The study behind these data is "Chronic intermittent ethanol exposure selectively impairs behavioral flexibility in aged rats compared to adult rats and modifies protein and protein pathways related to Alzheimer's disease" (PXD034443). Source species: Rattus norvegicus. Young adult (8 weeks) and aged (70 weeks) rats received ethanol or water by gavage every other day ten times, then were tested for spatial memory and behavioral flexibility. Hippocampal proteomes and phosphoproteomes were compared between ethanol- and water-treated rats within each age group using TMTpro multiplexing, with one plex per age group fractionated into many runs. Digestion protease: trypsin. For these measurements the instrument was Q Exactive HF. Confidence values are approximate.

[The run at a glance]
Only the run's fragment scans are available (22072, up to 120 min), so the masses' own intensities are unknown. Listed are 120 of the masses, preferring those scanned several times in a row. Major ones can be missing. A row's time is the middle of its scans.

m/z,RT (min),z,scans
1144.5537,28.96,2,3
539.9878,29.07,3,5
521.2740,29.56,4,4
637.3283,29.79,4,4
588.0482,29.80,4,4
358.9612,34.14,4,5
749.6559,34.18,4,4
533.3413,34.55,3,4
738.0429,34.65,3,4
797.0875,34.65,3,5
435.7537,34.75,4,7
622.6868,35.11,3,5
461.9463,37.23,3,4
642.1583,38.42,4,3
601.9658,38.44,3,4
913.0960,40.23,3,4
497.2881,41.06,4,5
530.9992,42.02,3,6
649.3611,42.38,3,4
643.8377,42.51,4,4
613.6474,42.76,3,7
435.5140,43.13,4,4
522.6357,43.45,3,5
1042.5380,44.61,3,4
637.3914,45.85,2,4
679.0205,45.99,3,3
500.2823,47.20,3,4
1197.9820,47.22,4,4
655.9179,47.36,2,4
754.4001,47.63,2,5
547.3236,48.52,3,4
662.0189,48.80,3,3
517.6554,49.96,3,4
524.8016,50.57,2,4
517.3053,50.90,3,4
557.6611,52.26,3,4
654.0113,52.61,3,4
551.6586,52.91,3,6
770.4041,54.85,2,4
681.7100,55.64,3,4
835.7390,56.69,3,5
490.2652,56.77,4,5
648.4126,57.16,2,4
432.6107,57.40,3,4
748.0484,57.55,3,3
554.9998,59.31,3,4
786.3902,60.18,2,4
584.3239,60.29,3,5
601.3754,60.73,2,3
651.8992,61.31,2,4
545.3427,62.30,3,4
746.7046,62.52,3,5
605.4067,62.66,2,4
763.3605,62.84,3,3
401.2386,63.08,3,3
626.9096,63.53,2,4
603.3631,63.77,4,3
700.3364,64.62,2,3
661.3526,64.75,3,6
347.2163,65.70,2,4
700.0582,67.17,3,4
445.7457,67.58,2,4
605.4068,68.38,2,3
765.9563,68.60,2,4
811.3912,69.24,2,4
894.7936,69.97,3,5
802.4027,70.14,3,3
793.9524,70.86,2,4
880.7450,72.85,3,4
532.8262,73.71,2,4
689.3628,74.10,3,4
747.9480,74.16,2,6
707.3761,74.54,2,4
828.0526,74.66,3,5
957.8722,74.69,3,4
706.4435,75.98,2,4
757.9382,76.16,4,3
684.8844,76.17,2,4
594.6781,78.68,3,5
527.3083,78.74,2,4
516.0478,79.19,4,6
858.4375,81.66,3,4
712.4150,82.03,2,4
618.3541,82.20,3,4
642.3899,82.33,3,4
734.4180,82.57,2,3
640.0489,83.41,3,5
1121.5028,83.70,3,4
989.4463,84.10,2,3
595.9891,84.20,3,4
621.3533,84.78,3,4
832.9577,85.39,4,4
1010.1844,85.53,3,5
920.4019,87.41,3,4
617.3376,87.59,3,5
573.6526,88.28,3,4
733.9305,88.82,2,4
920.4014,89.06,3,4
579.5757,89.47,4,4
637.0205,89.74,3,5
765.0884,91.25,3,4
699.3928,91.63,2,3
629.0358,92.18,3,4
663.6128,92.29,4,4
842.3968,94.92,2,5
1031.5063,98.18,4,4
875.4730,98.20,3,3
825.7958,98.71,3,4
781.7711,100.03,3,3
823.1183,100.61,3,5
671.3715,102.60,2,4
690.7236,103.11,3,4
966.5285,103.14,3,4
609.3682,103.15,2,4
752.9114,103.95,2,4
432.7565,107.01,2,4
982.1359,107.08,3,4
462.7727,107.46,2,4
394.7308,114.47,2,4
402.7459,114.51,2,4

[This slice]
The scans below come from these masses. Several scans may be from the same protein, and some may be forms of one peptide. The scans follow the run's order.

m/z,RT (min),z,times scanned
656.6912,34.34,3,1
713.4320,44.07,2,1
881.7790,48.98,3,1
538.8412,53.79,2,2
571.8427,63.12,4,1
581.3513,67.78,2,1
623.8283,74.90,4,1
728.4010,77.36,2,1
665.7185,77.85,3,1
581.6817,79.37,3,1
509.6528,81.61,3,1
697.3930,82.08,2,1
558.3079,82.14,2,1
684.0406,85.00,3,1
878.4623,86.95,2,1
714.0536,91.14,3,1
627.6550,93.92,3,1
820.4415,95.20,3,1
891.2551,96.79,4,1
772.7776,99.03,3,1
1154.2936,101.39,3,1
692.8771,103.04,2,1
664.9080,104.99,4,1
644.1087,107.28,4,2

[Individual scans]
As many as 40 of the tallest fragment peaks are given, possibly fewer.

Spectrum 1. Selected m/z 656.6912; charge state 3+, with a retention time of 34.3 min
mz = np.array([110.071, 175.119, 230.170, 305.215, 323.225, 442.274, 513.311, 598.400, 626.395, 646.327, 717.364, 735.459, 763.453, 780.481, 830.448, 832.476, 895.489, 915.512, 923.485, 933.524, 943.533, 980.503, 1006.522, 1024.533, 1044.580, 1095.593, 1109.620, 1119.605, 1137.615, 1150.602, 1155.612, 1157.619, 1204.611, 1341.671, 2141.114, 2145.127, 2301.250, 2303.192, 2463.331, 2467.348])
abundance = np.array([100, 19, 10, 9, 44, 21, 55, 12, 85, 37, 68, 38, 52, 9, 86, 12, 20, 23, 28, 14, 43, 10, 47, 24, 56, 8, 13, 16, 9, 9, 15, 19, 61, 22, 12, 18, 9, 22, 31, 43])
Proposed peptides: {"[TMTpro]-HALHC[Carbamidomethyl]TILASAGQQR picked at isotope +1": 0.99}
From: COP9 signalosome complex subunit 4 (Cops4, Q68FS2)
Peak identities:
110.071,Imm-H
175.119,y1+
305.215,whole tag
442.274,b1+
513.311,b2+
598.400,a3+
626.395,b3+
646.327,y6+
717.364,y7+
735.459,a4+
763.453,b4+
830.448,y8+
895.489,a5+
923.485,b5+
943.533,y9+
1006.522,b6-H2O+
1024.533,b6+
1044.580,y10+
1109.620,a7+
1119.605,b7-H2O+
1137.615,b7+
1204.611,y11+
1341.671,y12+

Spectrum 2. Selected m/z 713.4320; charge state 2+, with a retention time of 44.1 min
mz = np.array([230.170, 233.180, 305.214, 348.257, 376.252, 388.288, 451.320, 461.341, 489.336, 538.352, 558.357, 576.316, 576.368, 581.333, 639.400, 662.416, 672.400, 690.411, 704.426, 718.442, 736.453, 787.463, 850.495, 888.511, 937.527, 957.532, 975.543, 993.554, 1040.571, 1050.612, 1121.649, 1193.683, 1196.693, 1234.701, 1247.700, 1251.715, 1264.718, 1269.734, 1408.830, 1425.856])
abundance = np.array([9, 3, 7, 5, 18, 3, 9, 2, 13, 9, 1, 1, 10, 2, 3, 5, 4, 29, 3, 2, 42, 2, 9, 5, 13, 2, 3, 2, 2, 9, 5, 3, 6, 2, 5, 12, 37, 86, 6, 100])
Proposed peptides: {"[TMTpro]-ALSNPTSK[TMTpro]": 0.99}
From: Malic enzyme (Me3, A0A0G2K4C6)
Peak identities:
305.214,whole tag
348.257,a1+
376.252,b1+
451.320,y1+
461.341,a2+
489.336,b2+
538.352,y2+
558.357,b3-H2O+
576.368,b3+
639.400,y3+
662.416,a4+
672.400,b4-H2O+
690.411,b4+
704.426,precursor-H2O++
718.442,y4-H2O+
736.453,y4+
787.463,b5+
850.495,y5+
888.511,b6+
937.527,y6+
957.532,b7-H2O+
975.543,b7+
1050.612,y7+
1425.856,precursor+

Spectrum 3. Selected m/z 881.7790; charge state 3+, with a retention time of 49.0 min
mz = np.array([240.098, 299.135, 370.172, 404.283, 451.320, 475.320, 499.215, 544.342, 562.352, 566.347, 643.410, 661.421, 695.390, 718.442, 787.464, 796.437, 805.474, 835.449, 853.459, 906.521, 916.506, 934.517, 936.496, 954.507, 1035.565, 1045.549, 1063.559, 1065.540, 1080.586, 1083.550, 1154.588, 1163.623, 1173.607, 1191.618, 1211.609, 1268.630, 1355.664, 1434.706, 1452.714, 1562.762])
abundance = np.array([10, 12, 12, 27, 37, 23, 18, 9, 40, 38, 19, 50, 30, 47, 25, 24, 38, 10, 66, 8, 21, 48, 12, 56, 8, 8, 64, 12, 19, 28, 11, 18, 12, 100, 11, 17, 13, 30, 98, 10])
Proposed peptides: {"[TMTpro]-VASVGSEEQPSGGAETGTEDK[TMTpro]": 0.99}
From: Mitochondrial poly(A) polymerase (Mtpap, D3ZPN5)
Peak identities:
299.135,internal PSGG
370.172,internal QPSG
404.283,b1+
451.320,y1+
475.320,b2+
499.215,internal PSGGAE
544.342,b3-H2O+
562.352,b3+
566.347,y2+
643.410,b4-H2O+
661.421,b4+
695.390,y3+
718.442,b5+
787.464,b6-H2O+
796.437,y4+
805.474,b6+
835.449,y5-H2O+
853.459,y5+
906.521,a7+
916.506,b7-H2O+
934.517,b7+
936.496,y6-H2O+
954.507,y6+
1035.565,a8+
1045.549,b8-H2O+
1063.559,b8+
1065.540,y7-H2O+
1083.550,y7+
1154.588,y8+
1163.623,a9+
1173.607,b9-H2O+
1191.618,b9+
1211.609,y9+
1268.630,y10+
1355.664,y11+
1434.706,y12-H2O+
1452.714,y12+
1562.762,y13-H2O+

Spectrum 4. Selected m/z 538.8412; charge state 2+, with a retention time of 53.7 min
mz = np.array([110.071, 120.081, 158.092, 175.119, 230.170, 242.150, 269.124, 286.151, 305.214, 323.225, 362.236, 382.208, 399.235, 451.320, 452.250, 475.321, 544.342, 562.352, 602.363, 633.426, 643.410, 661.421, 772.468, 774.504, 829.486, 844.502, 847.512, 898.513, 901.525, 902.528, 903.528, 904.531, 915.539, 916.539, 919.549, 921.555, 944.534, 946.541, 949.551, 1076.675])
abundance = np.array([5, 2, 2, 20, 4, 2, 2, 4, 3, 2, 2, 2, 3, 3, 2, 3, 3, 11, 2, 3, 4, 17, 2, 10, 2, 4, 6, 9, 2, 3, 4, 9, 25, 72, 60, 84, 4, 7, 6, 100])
Proposed peptides: {"[TMTpro]-GLSVLQR": 0.99}
From: Glutamate receptor 1 (Gria1, P19490) (or a close relative)
Peak identities:
158.092,y1-NH3+
175.119,y1+
286.151,y2-NH3+
305.214,whole tag
362.236,b1+
399.235,y3-NH3+
475.321,b2+
544.342,b3-H2O+
562.352,b3+
602.363,y5+
633.426,a4+
643.410,b4-H2O+
661.421,b4+
774.504,b5+
1076.675,precursor+

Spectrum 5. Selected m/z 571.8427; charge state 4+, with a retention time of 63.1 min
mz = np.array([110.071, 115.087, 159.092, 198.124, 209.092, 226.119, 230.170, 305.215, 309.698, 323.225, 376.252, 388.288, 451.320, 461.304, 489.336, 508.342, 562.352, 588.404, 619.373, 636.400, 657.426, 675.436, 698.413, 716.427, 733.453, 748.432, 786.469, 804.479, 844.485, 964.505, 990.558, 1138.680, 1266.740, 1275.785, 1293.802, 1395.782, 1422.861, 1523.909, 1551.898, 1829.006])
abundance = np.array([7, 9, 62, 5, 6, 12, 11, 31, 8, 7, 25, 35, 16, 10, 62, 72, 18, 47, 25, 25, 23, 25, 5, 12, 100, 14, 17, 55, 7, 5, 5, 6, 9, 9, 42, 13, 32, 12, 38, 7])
Proposed peptides: {"[TMTpro]-ALVSEWK[TMTpro]EPQGK[TMTpro]": 0.99}
From: a variant or close relative of DNA damage-binding protein 1 (Ddb1, Q9ESW0)
Peak identities:
159.092,Imm-W
198.124,internal PQ-CO
226.119,internal PQ
305.215,whole tag
376.252,b1+
451.320,y1+
489.336,b2+
508.342,y2+
562.352,internal K[TMTpro]E
588.404,b3+
619.373,y3-NH3+
636.400,y3+
657.426,b4-H2O+
675.436,b4+
716.427,y4-NH3+
733.453,y4+
748.432,internal EWK[TMTpro]
786.469,b5-H2O+
804.479,b5+
844.485,y5-H2O+
990.558,b6+
1422.861,b7+
1523.909,a8+
1551.898,b8+

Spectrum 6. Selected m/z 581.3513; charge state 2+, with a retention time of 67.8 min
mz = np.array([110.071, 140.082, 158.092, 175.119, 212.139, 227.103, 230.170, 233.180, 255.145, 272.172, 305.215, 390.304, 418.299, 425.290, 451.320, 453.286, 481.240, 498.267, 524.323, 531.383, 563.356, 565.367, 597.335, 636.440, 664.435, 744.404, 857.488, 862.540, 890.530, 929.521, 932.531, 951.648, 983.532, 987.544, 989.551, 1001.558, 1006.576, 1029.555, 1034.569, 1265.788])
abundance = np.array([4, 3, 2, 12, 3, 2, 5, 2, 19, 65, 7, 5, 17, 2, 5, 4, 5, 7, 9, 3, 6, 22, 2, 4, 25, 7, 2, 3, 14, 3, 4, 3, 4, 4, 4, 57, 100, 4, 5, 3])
Proposed peptides: {"[TMTpro]-LFVPEPR": 0.99}
From: Ral GTPase-activating protein subunit beta (Ralgapb, P86410)
Peak identities:
158.092,y1-NH3+
175.119,y1+
227.103,internal PE
255.145,y2-NH3+
272.172,y2+
305.215,whole tag
390.304,a1+
418.299,b1+
481.240,y4-NH3+
498.267,y4+
565.367,b2+
597.335,y5+
636.440,a3+
664.435,b3+
744.404,y6+
862.540,a5+
890.530,b5+

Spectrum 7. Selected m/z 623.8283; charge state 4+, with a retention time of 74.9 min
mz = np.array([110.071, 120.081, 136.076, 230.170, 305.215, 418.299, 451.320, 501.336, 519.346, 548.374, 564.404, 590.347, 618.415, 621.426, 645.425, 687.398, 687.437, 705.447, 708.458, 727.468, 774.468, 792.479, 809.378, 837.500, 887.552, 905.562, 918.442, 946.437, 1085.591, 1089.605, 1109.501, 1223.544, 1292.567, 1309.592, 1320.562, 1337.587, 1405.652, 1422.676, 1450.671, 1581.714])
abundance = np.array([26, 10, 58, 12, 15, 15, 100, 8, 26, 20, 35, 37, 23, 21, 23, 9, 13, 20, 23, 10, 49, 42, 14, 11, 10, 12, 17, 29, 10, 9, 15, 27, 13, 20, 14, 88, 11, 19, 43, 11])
Proposed peptides: {"[TMTpro]-TEC[Carbamidomethyl]NHYNNIMALYLK[TMTpro]": 0.99}
From: DNA damage-binding protein 1 (Ddb1, Q9ESW0)
Peak identities:
110.071,Imm-H
136.076,Imm-Y
305.215,whole tag
451.320,y1+
564.404,y2+
727.468,y3+
809.378,b4+
918.442,a5+
946.437,b5+
1109.501,b6+
1223.544,b7+
1309.592,a8+
1320.562,b8-NH3+
1337.587,b8+
1422.676,a9+
1450.671,b9+
1581.714,b10+
Probably co-isolated: [TMTpro]-LTVSSLQESGLK[TMTpro] (3+), giving b2+ 519.346, b3+ 618.415, y3+ 621.426, b4+ 705.447, y4+ 708.458, b5+ 792.479, y5+ 837.500, b6+ 905.562

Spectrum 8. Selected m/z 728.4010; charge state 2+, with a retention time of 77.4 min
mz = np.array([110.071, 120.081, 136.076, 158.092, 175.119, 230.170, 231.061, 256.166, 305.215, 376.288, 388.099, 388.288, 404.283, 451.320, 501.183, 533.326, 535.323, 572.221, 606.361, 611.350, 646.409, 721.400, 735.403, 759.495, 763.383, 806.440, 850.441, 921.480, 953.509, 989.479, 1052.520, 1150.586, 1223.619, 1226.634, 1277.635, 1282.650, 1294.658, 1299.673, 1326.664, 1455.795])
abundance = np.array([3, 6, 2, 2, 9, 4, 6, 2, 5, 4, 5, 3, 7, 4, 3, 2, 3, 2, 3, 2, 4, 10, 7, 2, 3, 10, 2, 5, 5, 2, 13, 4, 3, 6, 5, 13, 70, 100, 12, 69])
Proposed peptides: {"[TMTpro]-VMAEAFQSLR": 0.99}
From: Glutamate receptor 1 (Gria1, P19490)
Peak identities:
120.081,Imm-F
158.092,y1-NH3+
175.119,y1+
305.215,whole tag
376.288,a1+
404.283,b1+
535.323,b2+
606.361,b3+
721.400,y6+
735.403,b4+
806.440,b5+
850.441,y7+
921.480,y8+
953.509,b6+
1052.520,y9+
1150.586,b8-H2O+
1455.795,precursor+

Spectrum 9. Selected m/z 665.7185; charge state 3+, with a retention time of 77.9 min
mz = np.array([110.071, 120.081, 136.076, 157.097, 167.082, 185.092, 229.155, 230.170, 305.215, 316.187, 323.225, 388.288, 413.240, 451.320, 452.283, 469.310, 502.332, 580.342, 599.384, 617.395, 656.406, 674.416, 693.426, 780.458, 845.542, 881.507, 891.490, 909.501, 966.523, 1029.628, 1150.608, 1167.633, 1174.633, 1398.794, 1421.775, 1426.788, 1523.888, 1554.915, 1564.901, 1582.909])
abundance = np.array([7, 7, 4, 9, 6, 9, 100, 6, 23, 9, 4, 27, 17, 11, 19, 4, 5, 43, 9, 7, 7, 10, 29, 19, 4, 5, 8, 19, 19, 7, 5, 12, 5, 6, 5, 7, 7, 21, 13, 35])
Proposed peptides: {"[TMTpro]-FQLSEGPSK[TMTpro]PSPL": 0.99}
From: SH3-containing GRB2-like protein 3-interacting protein 1 (Sgip1, P0DJJ3)
Peak identities:
120.081,Imm-F
157.097,internal PS-CO
167.082,internal PS-H2O
185.092,internal PS
229.155,y2+
305.215,whole tag
316.187,y3+
413.240,y4+
452.283,b1+
580.342,b2+
599.384,internal PSK[TMTpro]-H2O
617.395,internal PSK[TMTpro]
674.416,internal GPSK[TMTpro]
693.426,b3+
780.458,b4+
845.542,y5+
881.507,a5+
891.490,b5-H2O+
909.501,b5+
966.523,b6+
1029.628,y7+
1150.608,b8+
1398.794,y11-NH3+
1554.915,a9+
1564.901,b9-H2O+
1582.909,b9+

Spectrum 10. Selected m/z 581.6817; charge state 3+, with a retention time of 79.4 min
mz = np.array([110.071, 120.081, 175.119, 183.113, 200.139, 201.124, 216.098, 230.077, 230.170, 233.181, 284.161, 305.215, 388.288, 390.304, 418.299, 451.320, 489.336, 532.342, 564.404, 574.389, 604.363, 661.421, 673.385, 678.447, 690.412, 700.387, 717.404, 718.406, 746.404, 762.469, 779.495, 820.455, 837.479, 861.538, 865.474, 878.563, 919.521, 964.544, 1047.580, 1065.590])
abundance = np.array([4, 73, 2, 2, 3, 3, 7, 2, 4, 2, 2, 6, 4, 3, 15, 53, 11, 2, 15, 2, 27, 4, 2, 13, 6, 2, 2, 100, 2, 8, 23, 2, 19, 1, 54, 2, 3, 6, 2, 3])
Proposed peptides: {"[TMTpro]-LADNFVTNIK[TMTpro]": 0.99}
From: Leucine-rich repeat and fibronectin type-III domain-containing protein 5 (Lrfn5, D4A1J9)
Peak identities:
120.081,Imm-F
183.113,internal VT-H2O
201.124,internal VT
216.098,internal TN
230.077,internal DN
305.215,whole tag
390.304,a1+
418.299,b1+
451.320,y1+
489.336,b2+
564.404,y2+
604.363,b3+
661.421,y3-NH3+
678.447,y3+
690.412,a4+
718.406,b4+
762.469,y4-NH3+
779.495,y4+
837.479,a5+
861.538,y5-NH3+
865.474,b5+
878.563,y5+
964.544,b6+
1047.580,b7-H2O+
1065.590,b7+

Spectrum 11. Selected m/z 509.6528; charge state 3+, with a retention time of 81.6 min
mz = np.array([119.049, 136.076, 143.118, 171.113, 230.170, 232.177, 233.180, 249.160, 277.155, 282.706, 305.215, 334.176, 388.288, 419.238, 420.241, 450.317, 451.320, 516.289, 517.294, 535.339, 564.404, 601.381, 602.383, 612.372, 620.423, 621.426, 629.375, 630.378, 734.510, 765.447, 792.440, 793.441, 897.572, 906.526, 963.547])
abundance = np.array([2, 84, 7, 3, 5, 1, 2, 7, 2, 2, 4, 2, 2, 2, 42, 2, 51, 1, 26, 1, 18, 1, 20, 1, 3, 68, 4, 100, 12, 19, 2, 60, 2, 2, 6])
Proposed peptides: {"[TMTpro]-DPLYIGLK[TMTpro]": 0.99}
From: Malic enzyme (Me3, A0A0G2K4C6)
Peak identities:
136.076,Imm-Y
143.118,internal IG-CO
171.113,internal IG
249.160,internal LY-CO
277.155,internal LY
282.706,y2++
305.215,whole tag
334.176,internal YIG
420.241,b1+
451.320,y1+
517.294,b2+
564.404,y2+
602.383,a3+
612.372,b3-H2O+
621.426,y3+
630.378,b3+
734.510,y4+
765.447,a4+
793.441,b4+
897.572,y5+
906.526,b5+
963.547,b6+

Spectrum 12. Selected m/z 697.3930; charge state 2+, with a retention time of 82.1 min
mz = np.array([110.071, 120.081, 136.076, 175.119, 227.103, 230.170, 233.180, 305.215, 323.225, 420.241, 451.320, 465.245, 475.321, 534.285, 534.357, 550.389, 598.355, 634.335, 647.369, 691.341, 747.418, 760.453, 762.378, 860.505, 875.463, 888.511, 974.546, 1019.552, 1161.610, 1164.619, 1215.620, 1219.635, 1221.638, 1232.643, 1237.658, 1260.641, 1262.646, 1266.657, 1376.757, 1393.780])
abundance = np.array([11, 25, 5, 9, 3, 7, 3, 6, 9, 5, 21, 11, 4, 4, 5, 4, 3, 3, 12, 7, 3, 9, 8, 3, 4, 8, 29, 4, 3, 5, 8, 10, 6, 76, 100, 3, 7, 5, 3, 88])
Proposed peptides: {"[TMTpro]-DNLIQMLSR": 0.99}
From: NLR family member X1 (Nlrx1, Q5FVQ8)
Peak identities:
175.119,y1+
305.215,whole tag
420.241,b1+
534.285,b2+
634.335,y5+
647.369,b3+
747.418,y6+
760.453,b4+
860.505,y7+
888.511,b5+
974.546,y8+
1019.552,b6+
1393.780,precursor+

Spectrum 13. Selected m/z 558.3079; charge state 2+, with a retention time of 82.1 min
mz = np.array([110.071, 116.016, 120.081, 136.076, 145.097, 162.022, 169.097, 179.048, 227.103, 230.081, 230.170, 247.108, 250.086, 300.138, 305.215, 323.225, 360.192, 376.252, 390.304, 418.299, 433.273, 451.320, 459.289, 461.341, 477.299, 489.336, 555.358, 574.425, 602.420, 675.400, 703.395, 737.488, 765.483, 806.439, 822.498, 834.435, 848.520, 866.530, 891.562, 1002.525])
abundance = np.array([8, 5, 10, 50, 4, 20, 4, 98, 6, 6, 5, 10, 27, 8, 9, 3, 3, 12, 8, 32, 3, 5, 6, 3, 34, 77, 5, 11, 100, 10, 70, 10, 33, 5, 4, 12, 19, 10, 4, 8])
Proposed peptides: {"[TMTpro]-LALYTAC[Carbamidomethyl]": 0.99}
From: Malic enzyme (Me3, A0A0G2K4C6)
Peak identities:
136.076,Imm-Y
179.048,y1+
250.086,y2+
305.215,whole tag
390.304,a1+
418.299,b1+
461.341,a2+
489.336,b2+
574.425,a3+
602.420,b3+
737.488,a4+
765.483,b4+
848.520,b5-H2O+
866.530,b5+

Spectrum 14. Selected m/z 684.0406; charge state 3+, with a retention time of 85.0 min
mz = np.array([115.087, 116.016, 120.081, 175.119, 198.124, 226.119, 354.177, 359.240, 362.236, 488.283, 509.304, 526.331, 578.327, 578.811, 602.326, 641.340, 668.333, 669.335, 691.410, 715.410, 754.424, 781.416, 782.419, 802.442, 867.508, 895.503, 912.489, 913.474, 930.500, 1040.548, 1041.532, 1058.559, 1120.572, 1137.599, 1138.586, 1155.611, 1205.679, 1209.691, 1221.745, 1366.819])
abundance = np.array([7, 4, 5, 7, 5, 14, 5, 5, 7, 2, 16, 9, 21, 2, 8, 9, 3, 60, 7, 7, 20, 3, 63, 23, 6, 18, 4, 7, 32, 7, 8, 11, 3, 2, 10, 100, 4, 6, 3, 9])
Proposed peptides: {"[TMTpro]-GFC[Carbamidomethyl]LIPQQSINEAIR": 0.99}
From: Glutamate receptor 1 (Gria1, P19490)
Peak identities:
120.081,Imm-F
175.119,y1+
198.124,internal PQ-CO
226.119,internal PQ
354.177,internal PQQ
359.240,y3+
362.236,b1+
488.283,y4+
509.304,b2+
602.326,y5+
641.340,a3+
668.333,internal PQQSIN
669.335,b3+
715.410,y6+
754.424,a4+
782.419,b4+
802.442,y7+
867.508,a5+
895.503,b5+
912.489,y8-H2O+
913.474,y8-NH3+
930.500,y8+
1040.548,y9-H2O+
1041.532,y9-NH3+
1058.559,y9+
1137.599,y10-H2O+
1138.586,y10-NH3+
1155.611,y10+

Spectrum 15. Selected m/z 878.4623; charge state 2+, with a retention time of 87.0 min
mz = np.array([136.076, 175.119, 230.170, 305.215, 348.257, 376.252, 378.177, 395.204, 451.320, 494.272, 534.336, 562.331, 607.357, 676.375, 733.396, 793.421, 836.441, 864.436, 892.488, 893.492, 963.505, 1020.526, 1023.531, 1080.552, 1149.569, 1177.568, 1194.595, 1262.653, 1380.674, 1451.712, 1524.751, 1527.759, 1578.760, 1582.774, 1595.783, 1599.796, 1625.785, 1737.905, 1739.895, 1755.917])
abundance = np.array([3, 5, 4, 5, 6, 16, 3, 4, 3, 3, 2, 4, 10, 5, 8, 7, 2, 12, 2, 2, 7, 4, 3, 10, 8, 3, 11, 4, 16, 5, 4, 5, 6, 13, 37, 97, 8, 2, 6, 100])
Proposed peptides: {"[TMTpro]-AWNGMVGELVYGR": 0.99}
From: Glutamate receptor 1 (Gria1, P19490)
Peak identities:
136.076,Imm-Y
175.119,y1+
305.215,whole tag
348.257,a1+
376.252,b1+
378.177,y3-NH3+
395.204,y3+
494.272,y4+
534.336,a2+
562.331,b2+
607.357,y5+
676.375,b3+
733.396,b4+
793.421,y7+
836.441,a5+
864.436,b5+
892.488,y8+
893.492,y8+ isotope
963.505,b6+
1020.526,b7+
1023.531,y9+
1080.552,y10+
1149.569,b8+
1177.568,y11-NH3+
1194.595,y11+
1262.653,b9+
1380.674,y12+
1755.917,precursor+

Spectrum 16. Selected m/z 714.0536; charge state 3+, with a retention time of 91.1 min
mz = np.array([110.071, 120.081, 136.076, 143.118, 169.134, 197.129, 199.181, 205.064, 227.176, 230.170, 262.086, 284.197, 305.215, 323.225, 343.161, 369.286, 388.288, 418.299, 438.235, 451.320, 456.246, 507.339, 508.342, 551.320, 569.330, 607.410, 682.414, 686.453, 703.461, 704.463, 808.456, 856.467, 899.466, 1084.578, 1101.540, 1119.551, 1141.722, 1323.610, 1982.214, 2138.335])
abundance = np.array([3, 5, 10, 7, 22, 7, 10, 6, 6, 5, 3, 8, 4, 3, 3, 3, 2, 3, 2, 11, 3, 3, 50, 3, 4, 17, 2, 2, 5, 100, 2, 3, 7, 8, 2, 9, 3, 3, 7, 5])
Proposed peptides: {"ILGLGDLGC[Carbamidomethyl]YGM[Oxidation]GIPVGK[TMTpro]": 0.99}
From: Malic enzyme (Me3, A0A0G2K4C6)
Peak identities:
136.076,Imm-Y
169.134,internal PV-CO
197.129,internal PV
199.181,a2+
205.064,internal GM[Oxidation]
227.176,b2+
262.086,internal GM[Oxidation]G
284.197,b3+
305.215,whole tag
343.161,internal GLGD
451.320,y1+
508.342,y2+
551.320,b6-H2O+
569.330,b6+
607.410,y3+
682.414,b7+
686.453,y4-H2O+
704.463,y4+
899.466,b9+
1101.540,b11-H2O+
1119.551,b11+
1323.610,b13+

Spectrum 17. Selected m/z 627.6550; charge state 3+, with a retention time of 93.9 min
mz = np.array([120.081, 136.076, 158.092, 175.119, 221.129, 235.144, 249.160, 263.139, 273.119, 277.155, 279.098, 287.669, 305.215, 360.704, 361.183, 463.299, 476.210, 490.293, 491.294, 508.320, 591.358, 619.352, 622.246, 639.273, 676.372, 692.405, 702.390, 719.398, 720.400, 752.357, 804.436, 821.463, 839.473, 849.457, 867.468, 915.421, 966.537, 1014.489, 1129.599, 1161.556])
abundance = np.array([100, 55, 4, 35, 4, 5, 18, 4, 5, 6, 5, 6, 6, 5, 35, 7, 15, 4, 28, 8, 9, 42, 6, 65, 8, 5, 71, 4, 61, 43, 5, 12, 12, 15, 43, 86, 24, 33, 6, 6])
Proposed peptides: {"[TMTpro]-WQTFVYIYDADR": 0.99}
From: Glutamate receptor 1 (Gria1, P19490)
Peak identities:
120.081,Imm-F
136.076,Imm-Y
158.092,y1-NH3+
175.119,y1+
235.144,internal VY-CO
249.160,internal YI-CO
263.139,internal VY
273.119,y2-NH3+
277.155,internal YI
279.098,internal YD
305.215,whole tag
361.183,y3+
463.299,a1+
476.210,y4+
491.294,b1+
591.358,a2+
619.352,b2+
622.246,y5-NH3+
639.273,y5+
692.405,a3+
702.390,b3-H2O+
720.400,b3+
752.357,y6+
839.473,a4+
849.457,b4-H2O+
867.468,b4+
915.421,y7+
966.537,b5+
1014.489,y8+
1129.599,b6+
1161.556,y9+

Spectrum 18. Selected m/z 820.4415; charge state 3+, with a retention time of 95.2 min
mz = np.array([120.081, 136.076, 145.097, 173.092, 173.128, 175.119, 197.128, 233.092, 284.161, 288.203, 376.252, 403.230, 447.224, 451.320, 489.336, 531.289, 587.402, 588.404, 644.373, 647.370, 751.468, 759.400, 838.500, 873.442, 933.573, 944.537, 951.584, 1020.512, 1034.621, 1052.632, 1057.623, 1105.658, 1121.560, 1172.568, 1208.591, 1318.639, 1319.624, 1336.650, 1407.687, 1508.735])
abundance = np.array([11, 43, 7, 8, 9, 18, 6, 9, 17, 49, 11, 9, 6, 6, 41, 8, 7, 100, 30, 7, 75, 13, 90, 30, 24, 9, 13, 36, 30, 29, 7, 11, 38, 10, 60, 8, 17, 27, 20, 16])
Proposed peptides: {"[TMTpro]-ALVYSITAQSTFNDLQDLR": 0.99}
From: Ras-related protein Rap-1A (Rap1a, P62836) (or a close relative)
Peak identities:
120.081,Imm-F
136.076,Imm-Y
145.097,internal TA-CO
173.092,internal TA
175.119,y1+
288.203,y2+
376.252,b1+
403.230,y3+
489.336,b2+
531.289,y4+
588.404,b3+
644.373,y5+
751.468,b4+
759.400,y6+
838.500,b5+
873.442,y7+
933.573,b6-H2O+
951.584,b6+
1020.512,y8+
1034.621,b7-H2O+
1052.632,b7+
1105.658,b8-H2O+
1121.560,y9+
1208.591,y10+
1318.639,y11-H2O+
1319.624,y11-NH3+
1336.650,y11+
1407.687,y12+
1508.735,y13+

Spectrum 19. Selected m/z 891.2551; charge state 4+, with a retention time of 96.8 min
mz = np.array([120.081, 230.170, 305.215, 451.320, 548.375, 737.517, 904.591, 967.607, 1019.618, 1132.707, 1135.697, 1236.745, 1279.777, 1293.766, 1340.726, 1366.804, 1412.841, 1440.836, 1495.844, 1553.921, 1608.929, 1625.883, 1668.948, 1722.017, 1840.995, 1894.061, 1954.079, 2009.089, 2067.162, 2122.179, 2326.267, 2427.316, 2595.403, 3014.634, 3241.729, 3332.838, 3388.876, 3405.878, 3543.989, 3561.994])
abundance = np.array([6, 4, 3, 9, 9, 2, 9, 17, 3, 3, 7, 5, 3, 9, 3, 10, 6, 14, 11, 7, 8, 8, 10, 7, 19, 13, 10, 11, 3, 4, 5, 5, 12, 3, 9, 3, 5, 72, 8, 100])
Proposed peptides: {"[TMTpro]-K[TMTpro]TEPATGFIDGDLIESFLDISRPK[TMTpro]": 0.99}
From: DNA damage-binding protein 1 (Ddb1, Q9ESW0)
Peak identities:
120.081,Imm-F
305.215,whole tag
451.320,y1+
548.375,y2+
737.517,b1+
904.591,y5+
967.607,b3+
1019.618,y6+
1132.707,y7+
1135.697,b5+
1236.745,b6+
1279.777,y8+
1293.766,b7+
1366.804,y9+
1412.841,a8+
1440.836,b8+
1495.844,y10+
1553.921,b9+
1608.929,y11+
1668.948,b10+
1722.017,y12+
1840.995,b12+
1894.061,y14+
1954.079,b13+
2009.089,y15+
2067.162,b14+
2122.179,y16+
2326.267,y18+
2427.316,y19+
2595.403,y21+
3014.634,b22+
3561.994,precursor+

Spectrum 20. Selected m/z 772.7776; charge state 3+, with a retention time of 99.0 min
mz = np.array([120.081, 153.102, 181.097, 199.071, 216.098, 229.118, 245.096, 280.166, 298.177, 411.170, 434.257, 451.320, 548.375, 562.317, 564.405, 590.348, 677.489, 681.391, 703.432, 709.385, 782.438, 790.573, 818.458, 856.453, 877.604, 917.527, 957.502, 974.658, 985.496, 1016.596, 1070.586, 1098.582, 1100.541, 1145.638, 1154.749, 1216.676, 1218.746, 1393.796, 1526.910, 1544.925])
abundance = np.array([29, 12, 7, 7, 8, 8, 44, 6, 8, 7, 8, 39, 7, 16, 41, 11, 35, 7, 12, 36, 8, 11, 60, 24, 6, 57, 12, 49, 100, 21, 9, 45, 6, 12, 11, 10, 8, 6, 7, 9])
Proposed peptides: {"[TMTpro]-EQFFEIPM[Oxidation]PSIILK[TMTpro]": 0.99}
From: Lysophospholipase D GDPD1 (Gdpd1, Q0VGK4)
Peak identities:
120.081,Imm-F
245.096,internal PM[Oxidation]
280.166,internal PSI-H2O
298.177,internal PSI
434.257,b1+
451.320,y1+
562.317,b2+
564.405,y2+
677.489,y3+
681.391,a3+
709.385,b3+
790.573,y4+
856.453,b4+
877.604,y5+
957.502,a5+
974.658,y6+
985.496,b5+
1070.586,a6+
1098.582,b6+
1154.749,y8-CH4SO+
1218.746,y8+

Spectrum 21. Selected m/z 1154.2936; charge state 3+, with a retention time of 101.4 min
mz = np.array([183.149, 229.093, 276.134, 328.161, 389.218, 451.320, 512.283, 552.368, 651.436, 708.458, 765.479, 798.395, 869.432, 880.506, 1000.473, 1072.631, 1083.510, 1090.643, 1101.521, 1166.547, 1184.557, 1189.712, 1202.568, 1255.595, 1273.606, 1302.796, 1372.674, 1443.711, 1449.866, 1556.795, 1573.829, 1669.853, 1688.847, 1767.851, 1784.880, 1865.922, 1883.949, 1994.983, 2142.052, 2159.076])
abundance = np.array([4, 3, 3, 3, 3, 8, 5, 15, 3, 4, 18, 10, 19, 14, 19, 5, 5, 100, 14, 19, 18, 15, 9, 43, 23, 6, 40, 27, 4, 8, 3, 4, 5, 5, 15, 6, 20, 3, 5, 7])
Proposed peptides: {"[TMTpro]-YNTDAMTTAVALNNVQFLVPIDGGVTK[TMTpro]": 0.99}
From: SH3-containing GRB2-like protein 3-interacting protein 1 (Sgip1, P0DJJ3)
Peak identities:
229.093,internal NN
276.134,internal QF
328.161,internal NNV
389.218,internal QFL
451.320,y1+
552.368,y2+
651.436,y3+
708.458,y4+
765.479,y5+
798.395,b4+
869.432,b5+
880.506,y6+
1000.473,b6+
1072.631,y8-H2O+
1083.510,b7-H2O+
1090.643,y8+
1101.521,b7+
1184.557,b8-H2O+
1189.712,y9+
1202.568,b8+
1255.595,b9-H2O+
1273.606,b9+
1302.796,y10+
1372.674,b10+
1443.711,b11+
1449.866,y11+
1556.795,b12+
1767.851,b14-NH3+
1784.880,b14+
1883.949,b15+
1994.983,b16-NH3+
2142.052,b17-NH3+
2159.076,b17+

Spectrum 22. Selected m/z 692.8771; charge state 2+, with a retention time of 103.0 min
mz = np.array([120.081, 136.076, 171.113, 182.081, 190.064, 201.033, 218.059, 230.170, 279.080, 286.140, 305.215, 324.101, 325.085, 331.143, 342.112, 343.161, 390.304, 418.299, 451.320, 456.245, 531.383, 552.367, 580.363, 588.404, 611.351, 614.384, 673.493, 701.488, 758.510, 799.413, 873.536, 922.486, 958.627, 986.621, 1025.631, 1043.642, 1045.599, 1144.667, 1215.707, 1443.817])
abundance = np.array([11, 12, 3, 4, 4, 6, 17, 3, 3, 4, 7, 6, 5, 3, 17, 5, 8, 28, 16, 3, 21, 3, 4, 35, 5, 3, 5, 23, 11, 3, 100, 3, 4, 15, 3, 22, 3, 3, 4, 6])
Proposed peptides: {"[TMTpro]-ILGLGDLGC[Carbamidomethyl]Y": 0.99}
From: Malic enzyme (Me3, A0A0G2K4C6)
Peak identities:
136.076,Imm-Y
171.113,internal LG
182.081,y1+
190.064,internal GC[Carbamidomethyl]-CO
218.059,internal GC[Carbamidomethyl]
286.140,internal LGD
305.215,whole tag
324.101,y2-H2O+
331.143,internal LGC[Carbamidomethyl]
342.112,y2+
343.161,internal GLGD
390.304,a1+
418.299,b1+
531.383,b2+
588.404,b3+
673.493,a4+
701.488,b4+
758.510,b5+
873.536,b6+
958.627,a7+
986.621,b7+
1025.631,b8-H2O+
1043.642,b8+

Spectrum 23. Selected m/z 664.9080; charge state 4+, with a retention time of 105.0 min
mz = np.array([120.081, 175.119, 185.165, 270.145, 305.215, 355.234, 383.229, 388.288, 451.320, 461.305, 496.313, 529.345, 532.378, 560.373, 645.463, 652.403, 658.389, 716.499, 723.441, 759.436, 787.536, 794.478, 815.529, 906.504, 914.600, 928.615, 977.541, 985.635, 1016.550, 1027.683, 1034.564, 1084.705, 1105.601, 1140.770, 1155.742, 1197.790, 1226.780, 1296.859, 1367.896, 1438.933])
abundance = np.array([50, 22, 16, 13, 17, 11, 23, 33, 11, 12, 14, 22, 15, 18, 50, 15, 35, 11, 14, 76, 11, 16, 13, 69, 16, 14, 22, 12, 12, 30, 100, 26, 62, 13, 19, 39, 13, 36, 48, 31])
Proposed peptides: {"LVK[TMTpro]PTAIIGVAAIAGAFTEQILR": 0.99}
From: Malic enzyme (Me3, A0A0G2K4C6)
Peak identities:
120.081,Imm-F
175.119,y1+
185.165,a2+
270.145,internal PTA
305.215,whole tag
355.234,internal QIL
383.229,internal PTAI
496.313,internal PTAII
529.345,y4+
532.378,internal VK[TMTpro]
645.463,b3+
658.389,y5+
759.436,y6+
906.504,y7+
914.600,b6+
977.541,y8+
1016.550,y9-H2O+
1027.683,b7+
1034.564,y9+
1105.601,y10+
1140.770,b8+
1197.790,b9+
1296.859,b10+
1367.896,b11+
1438.933,b12+

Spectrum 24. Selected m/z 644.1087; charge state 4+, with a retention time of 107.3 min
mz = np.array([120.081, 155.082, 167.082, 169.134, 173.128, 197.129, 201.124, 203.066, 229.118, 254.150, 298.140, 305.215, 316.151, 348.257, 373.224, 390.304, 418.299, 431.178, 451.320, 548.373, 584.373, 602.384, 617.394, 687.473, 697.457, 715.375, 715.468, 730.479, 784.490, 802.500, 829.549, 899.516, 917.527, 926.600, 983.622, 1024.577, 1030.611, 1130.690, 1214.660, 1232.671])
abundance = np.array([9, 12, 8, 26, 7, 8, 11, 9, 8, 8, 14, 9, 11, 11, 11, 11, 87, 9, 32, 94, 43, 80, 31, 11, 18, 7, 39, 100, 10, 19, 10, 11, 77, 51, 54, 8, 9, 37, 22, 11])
Proposed peptides: {"[TMTpro]-LPSISDLDSIFGPVLS[Phospho]PK[TMTpro]": 0.99}
From: SH3-containing GRB2-like protein 3-interacting protein 1 (Sgip1, P0DJJ3)
Peak identities:
120.081,Imm-F
155.082,internal GP
169.134,internal PV-CO
173.128,internal SI-CO
197.129,internal PV
201.124,internal SI
203.066,internal SD
229.118,internal DL
254.150,internal GPV
298.140,internal ISD-H2O
305.215,whole tag
316.151,internal ISD
390.304,a1+
418.299,b1+
431.178,internal SDLD
451.320,y1+
548.373,y2+
584.373,b3-H2O+
602.384,b3+
617.394,y3-H3PO4+
687.473,a4+
697.457,b4-H2O+
715.375,y3+
715.468,b4+
730.479,y4-H3PO4+
784.490,b5-H2O+
802.500,b5+
829.549,y5-H3PO4+
899.516,b6-H2O+
917.527,b6+
926.600,y6-H3PO4+
983.622,y7-H3PO4+
1024.577,y6+
1030.611,b7+
1130.690,y8-H3PO4+
1214.660,b9-H2O+
1232.671,b9+

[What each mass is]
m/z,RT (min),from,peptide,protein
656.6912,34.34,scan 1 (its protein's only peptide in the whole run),[TMTpro]-HALHC[Carbamidomethyl]TILASAGQQR picked at isotope +1,Cops4 (rests on one peptide)
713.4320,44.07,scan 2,[TMTpro]-ALSNPTSK[TMTpro],Me3
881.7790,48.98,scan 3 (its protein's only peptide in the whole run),[TMTpro]-VASVGSEEQPSGGAETGTEDK[TMTpro],Mtpap (rests on one peptide)
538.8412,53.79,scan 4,[TMTpro]-GLSVLQR,Gria1 (or a close relative)
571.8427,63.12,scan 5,[TMTpro]-ALVSEWK[TMTpro]EPQGK[TMTpro],a variant or close relative of Ddb1
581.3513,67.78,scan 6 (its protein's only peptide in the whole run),[TMTpro]-LFVPEPR,Ralgapb (rests on one peptide)
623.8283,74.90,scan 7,[TMTpro]-TEC[Carbamidomethyl]NHYNNIMALYLK[TMTpro],Ddb1
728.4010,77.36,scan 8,[TMTpro]-VMAEAFQSLR,Gria1
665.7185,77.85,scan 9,[TMTpro]-FQLSEGPSK[TMTpro]PSPL,Sgip1
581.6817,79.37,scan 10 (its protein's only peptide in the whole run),[TMTpro]-LADNFVTNIK[TMTpro],Lrfn5 (rests on one peptide)
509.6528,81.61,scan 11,[TMTpro]-DPLYIGLK[TMTpro],Me3
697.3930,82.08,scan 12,[TMTpro]-DNLIQMLSR,Nlrx1
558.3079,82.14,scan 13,[TMTpro]-LALYTAC[Carbamidomethyl],Me3
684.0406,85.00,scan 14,[TMTpro]-GFC[Carbamidomethyl]LIPQQSINEAIR,Gria1
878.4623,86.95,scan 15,[TMTpro]-AWNGMVGELVYGR,Gria1
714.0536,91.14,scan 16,ILGLGDLGC[Carbamidomethyl]YGM[Oxidation]GIPVGK[TMTpro],Me3
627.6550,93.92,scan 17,[TMTpro]-WQTFVYIYDADR,Gria1
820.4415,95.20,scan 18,[TMTpro]-ALVYSITAQSTFNDLQDLR,Rap1a (or a close relative)
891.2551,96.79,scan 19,[TMTpro]-K[TMTpro]TEPATGFIDGDLIESFLDISRPK[TMTpro],Ddb1
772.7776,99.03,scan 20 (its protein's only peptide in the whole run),[TMTpro]-EQFFEIPM[Oxidation]PSIILK[TMTpro],Gdpd1 (rests on one peptide)
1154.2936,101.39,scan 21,[TMTpro]-YNTDAMTTAVALNNVQFLVPIDGGVTK[TMTpro],Sgip1
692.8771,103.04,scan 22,[TMTpro]-ILGLGDLGC[Carbamidomethyl]Y,Me3
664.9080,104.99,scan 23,LVK[TMTpro]PTAIIGVAAIAGAFTEQILR,Me3
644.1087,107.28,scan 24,[TMTpro]-LPSISDLDSIFGPVLS[Phospho]PK[TMTpro],Sgip1

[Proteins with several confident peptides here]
- Scans 2, 11, 13, 16, 22 and 23: 6 peptides of Malic enzyme (Me3, A0A0G2K4C6). These scans cover residues 245-269, 294-301, 459-481 and 494-501 of its 658 residues.
- Scans 4, 8, 14, 15 and 17: 5 peptides of Glutamate receptor 1 (Gria1, P19490). These scans cover residues 142-160, 299-308, 473-485 and 841-855 of its 907 residues. 1 of the peptides could also come from a close relative.
- Scans 5, 7 and 19: 3 peptides of DNA damage-binding protein 1 (Ddb1, Q9ESW0) or of its close relatives.
- Scans 9, 21 and 24: 3 peptides of SH3-containing GRB2-like protein 3-interacting protein 1 (Sgip1, P0DJJ3). These scans cover residues 285-302, 708-734 and 774-786 of its 827 residues.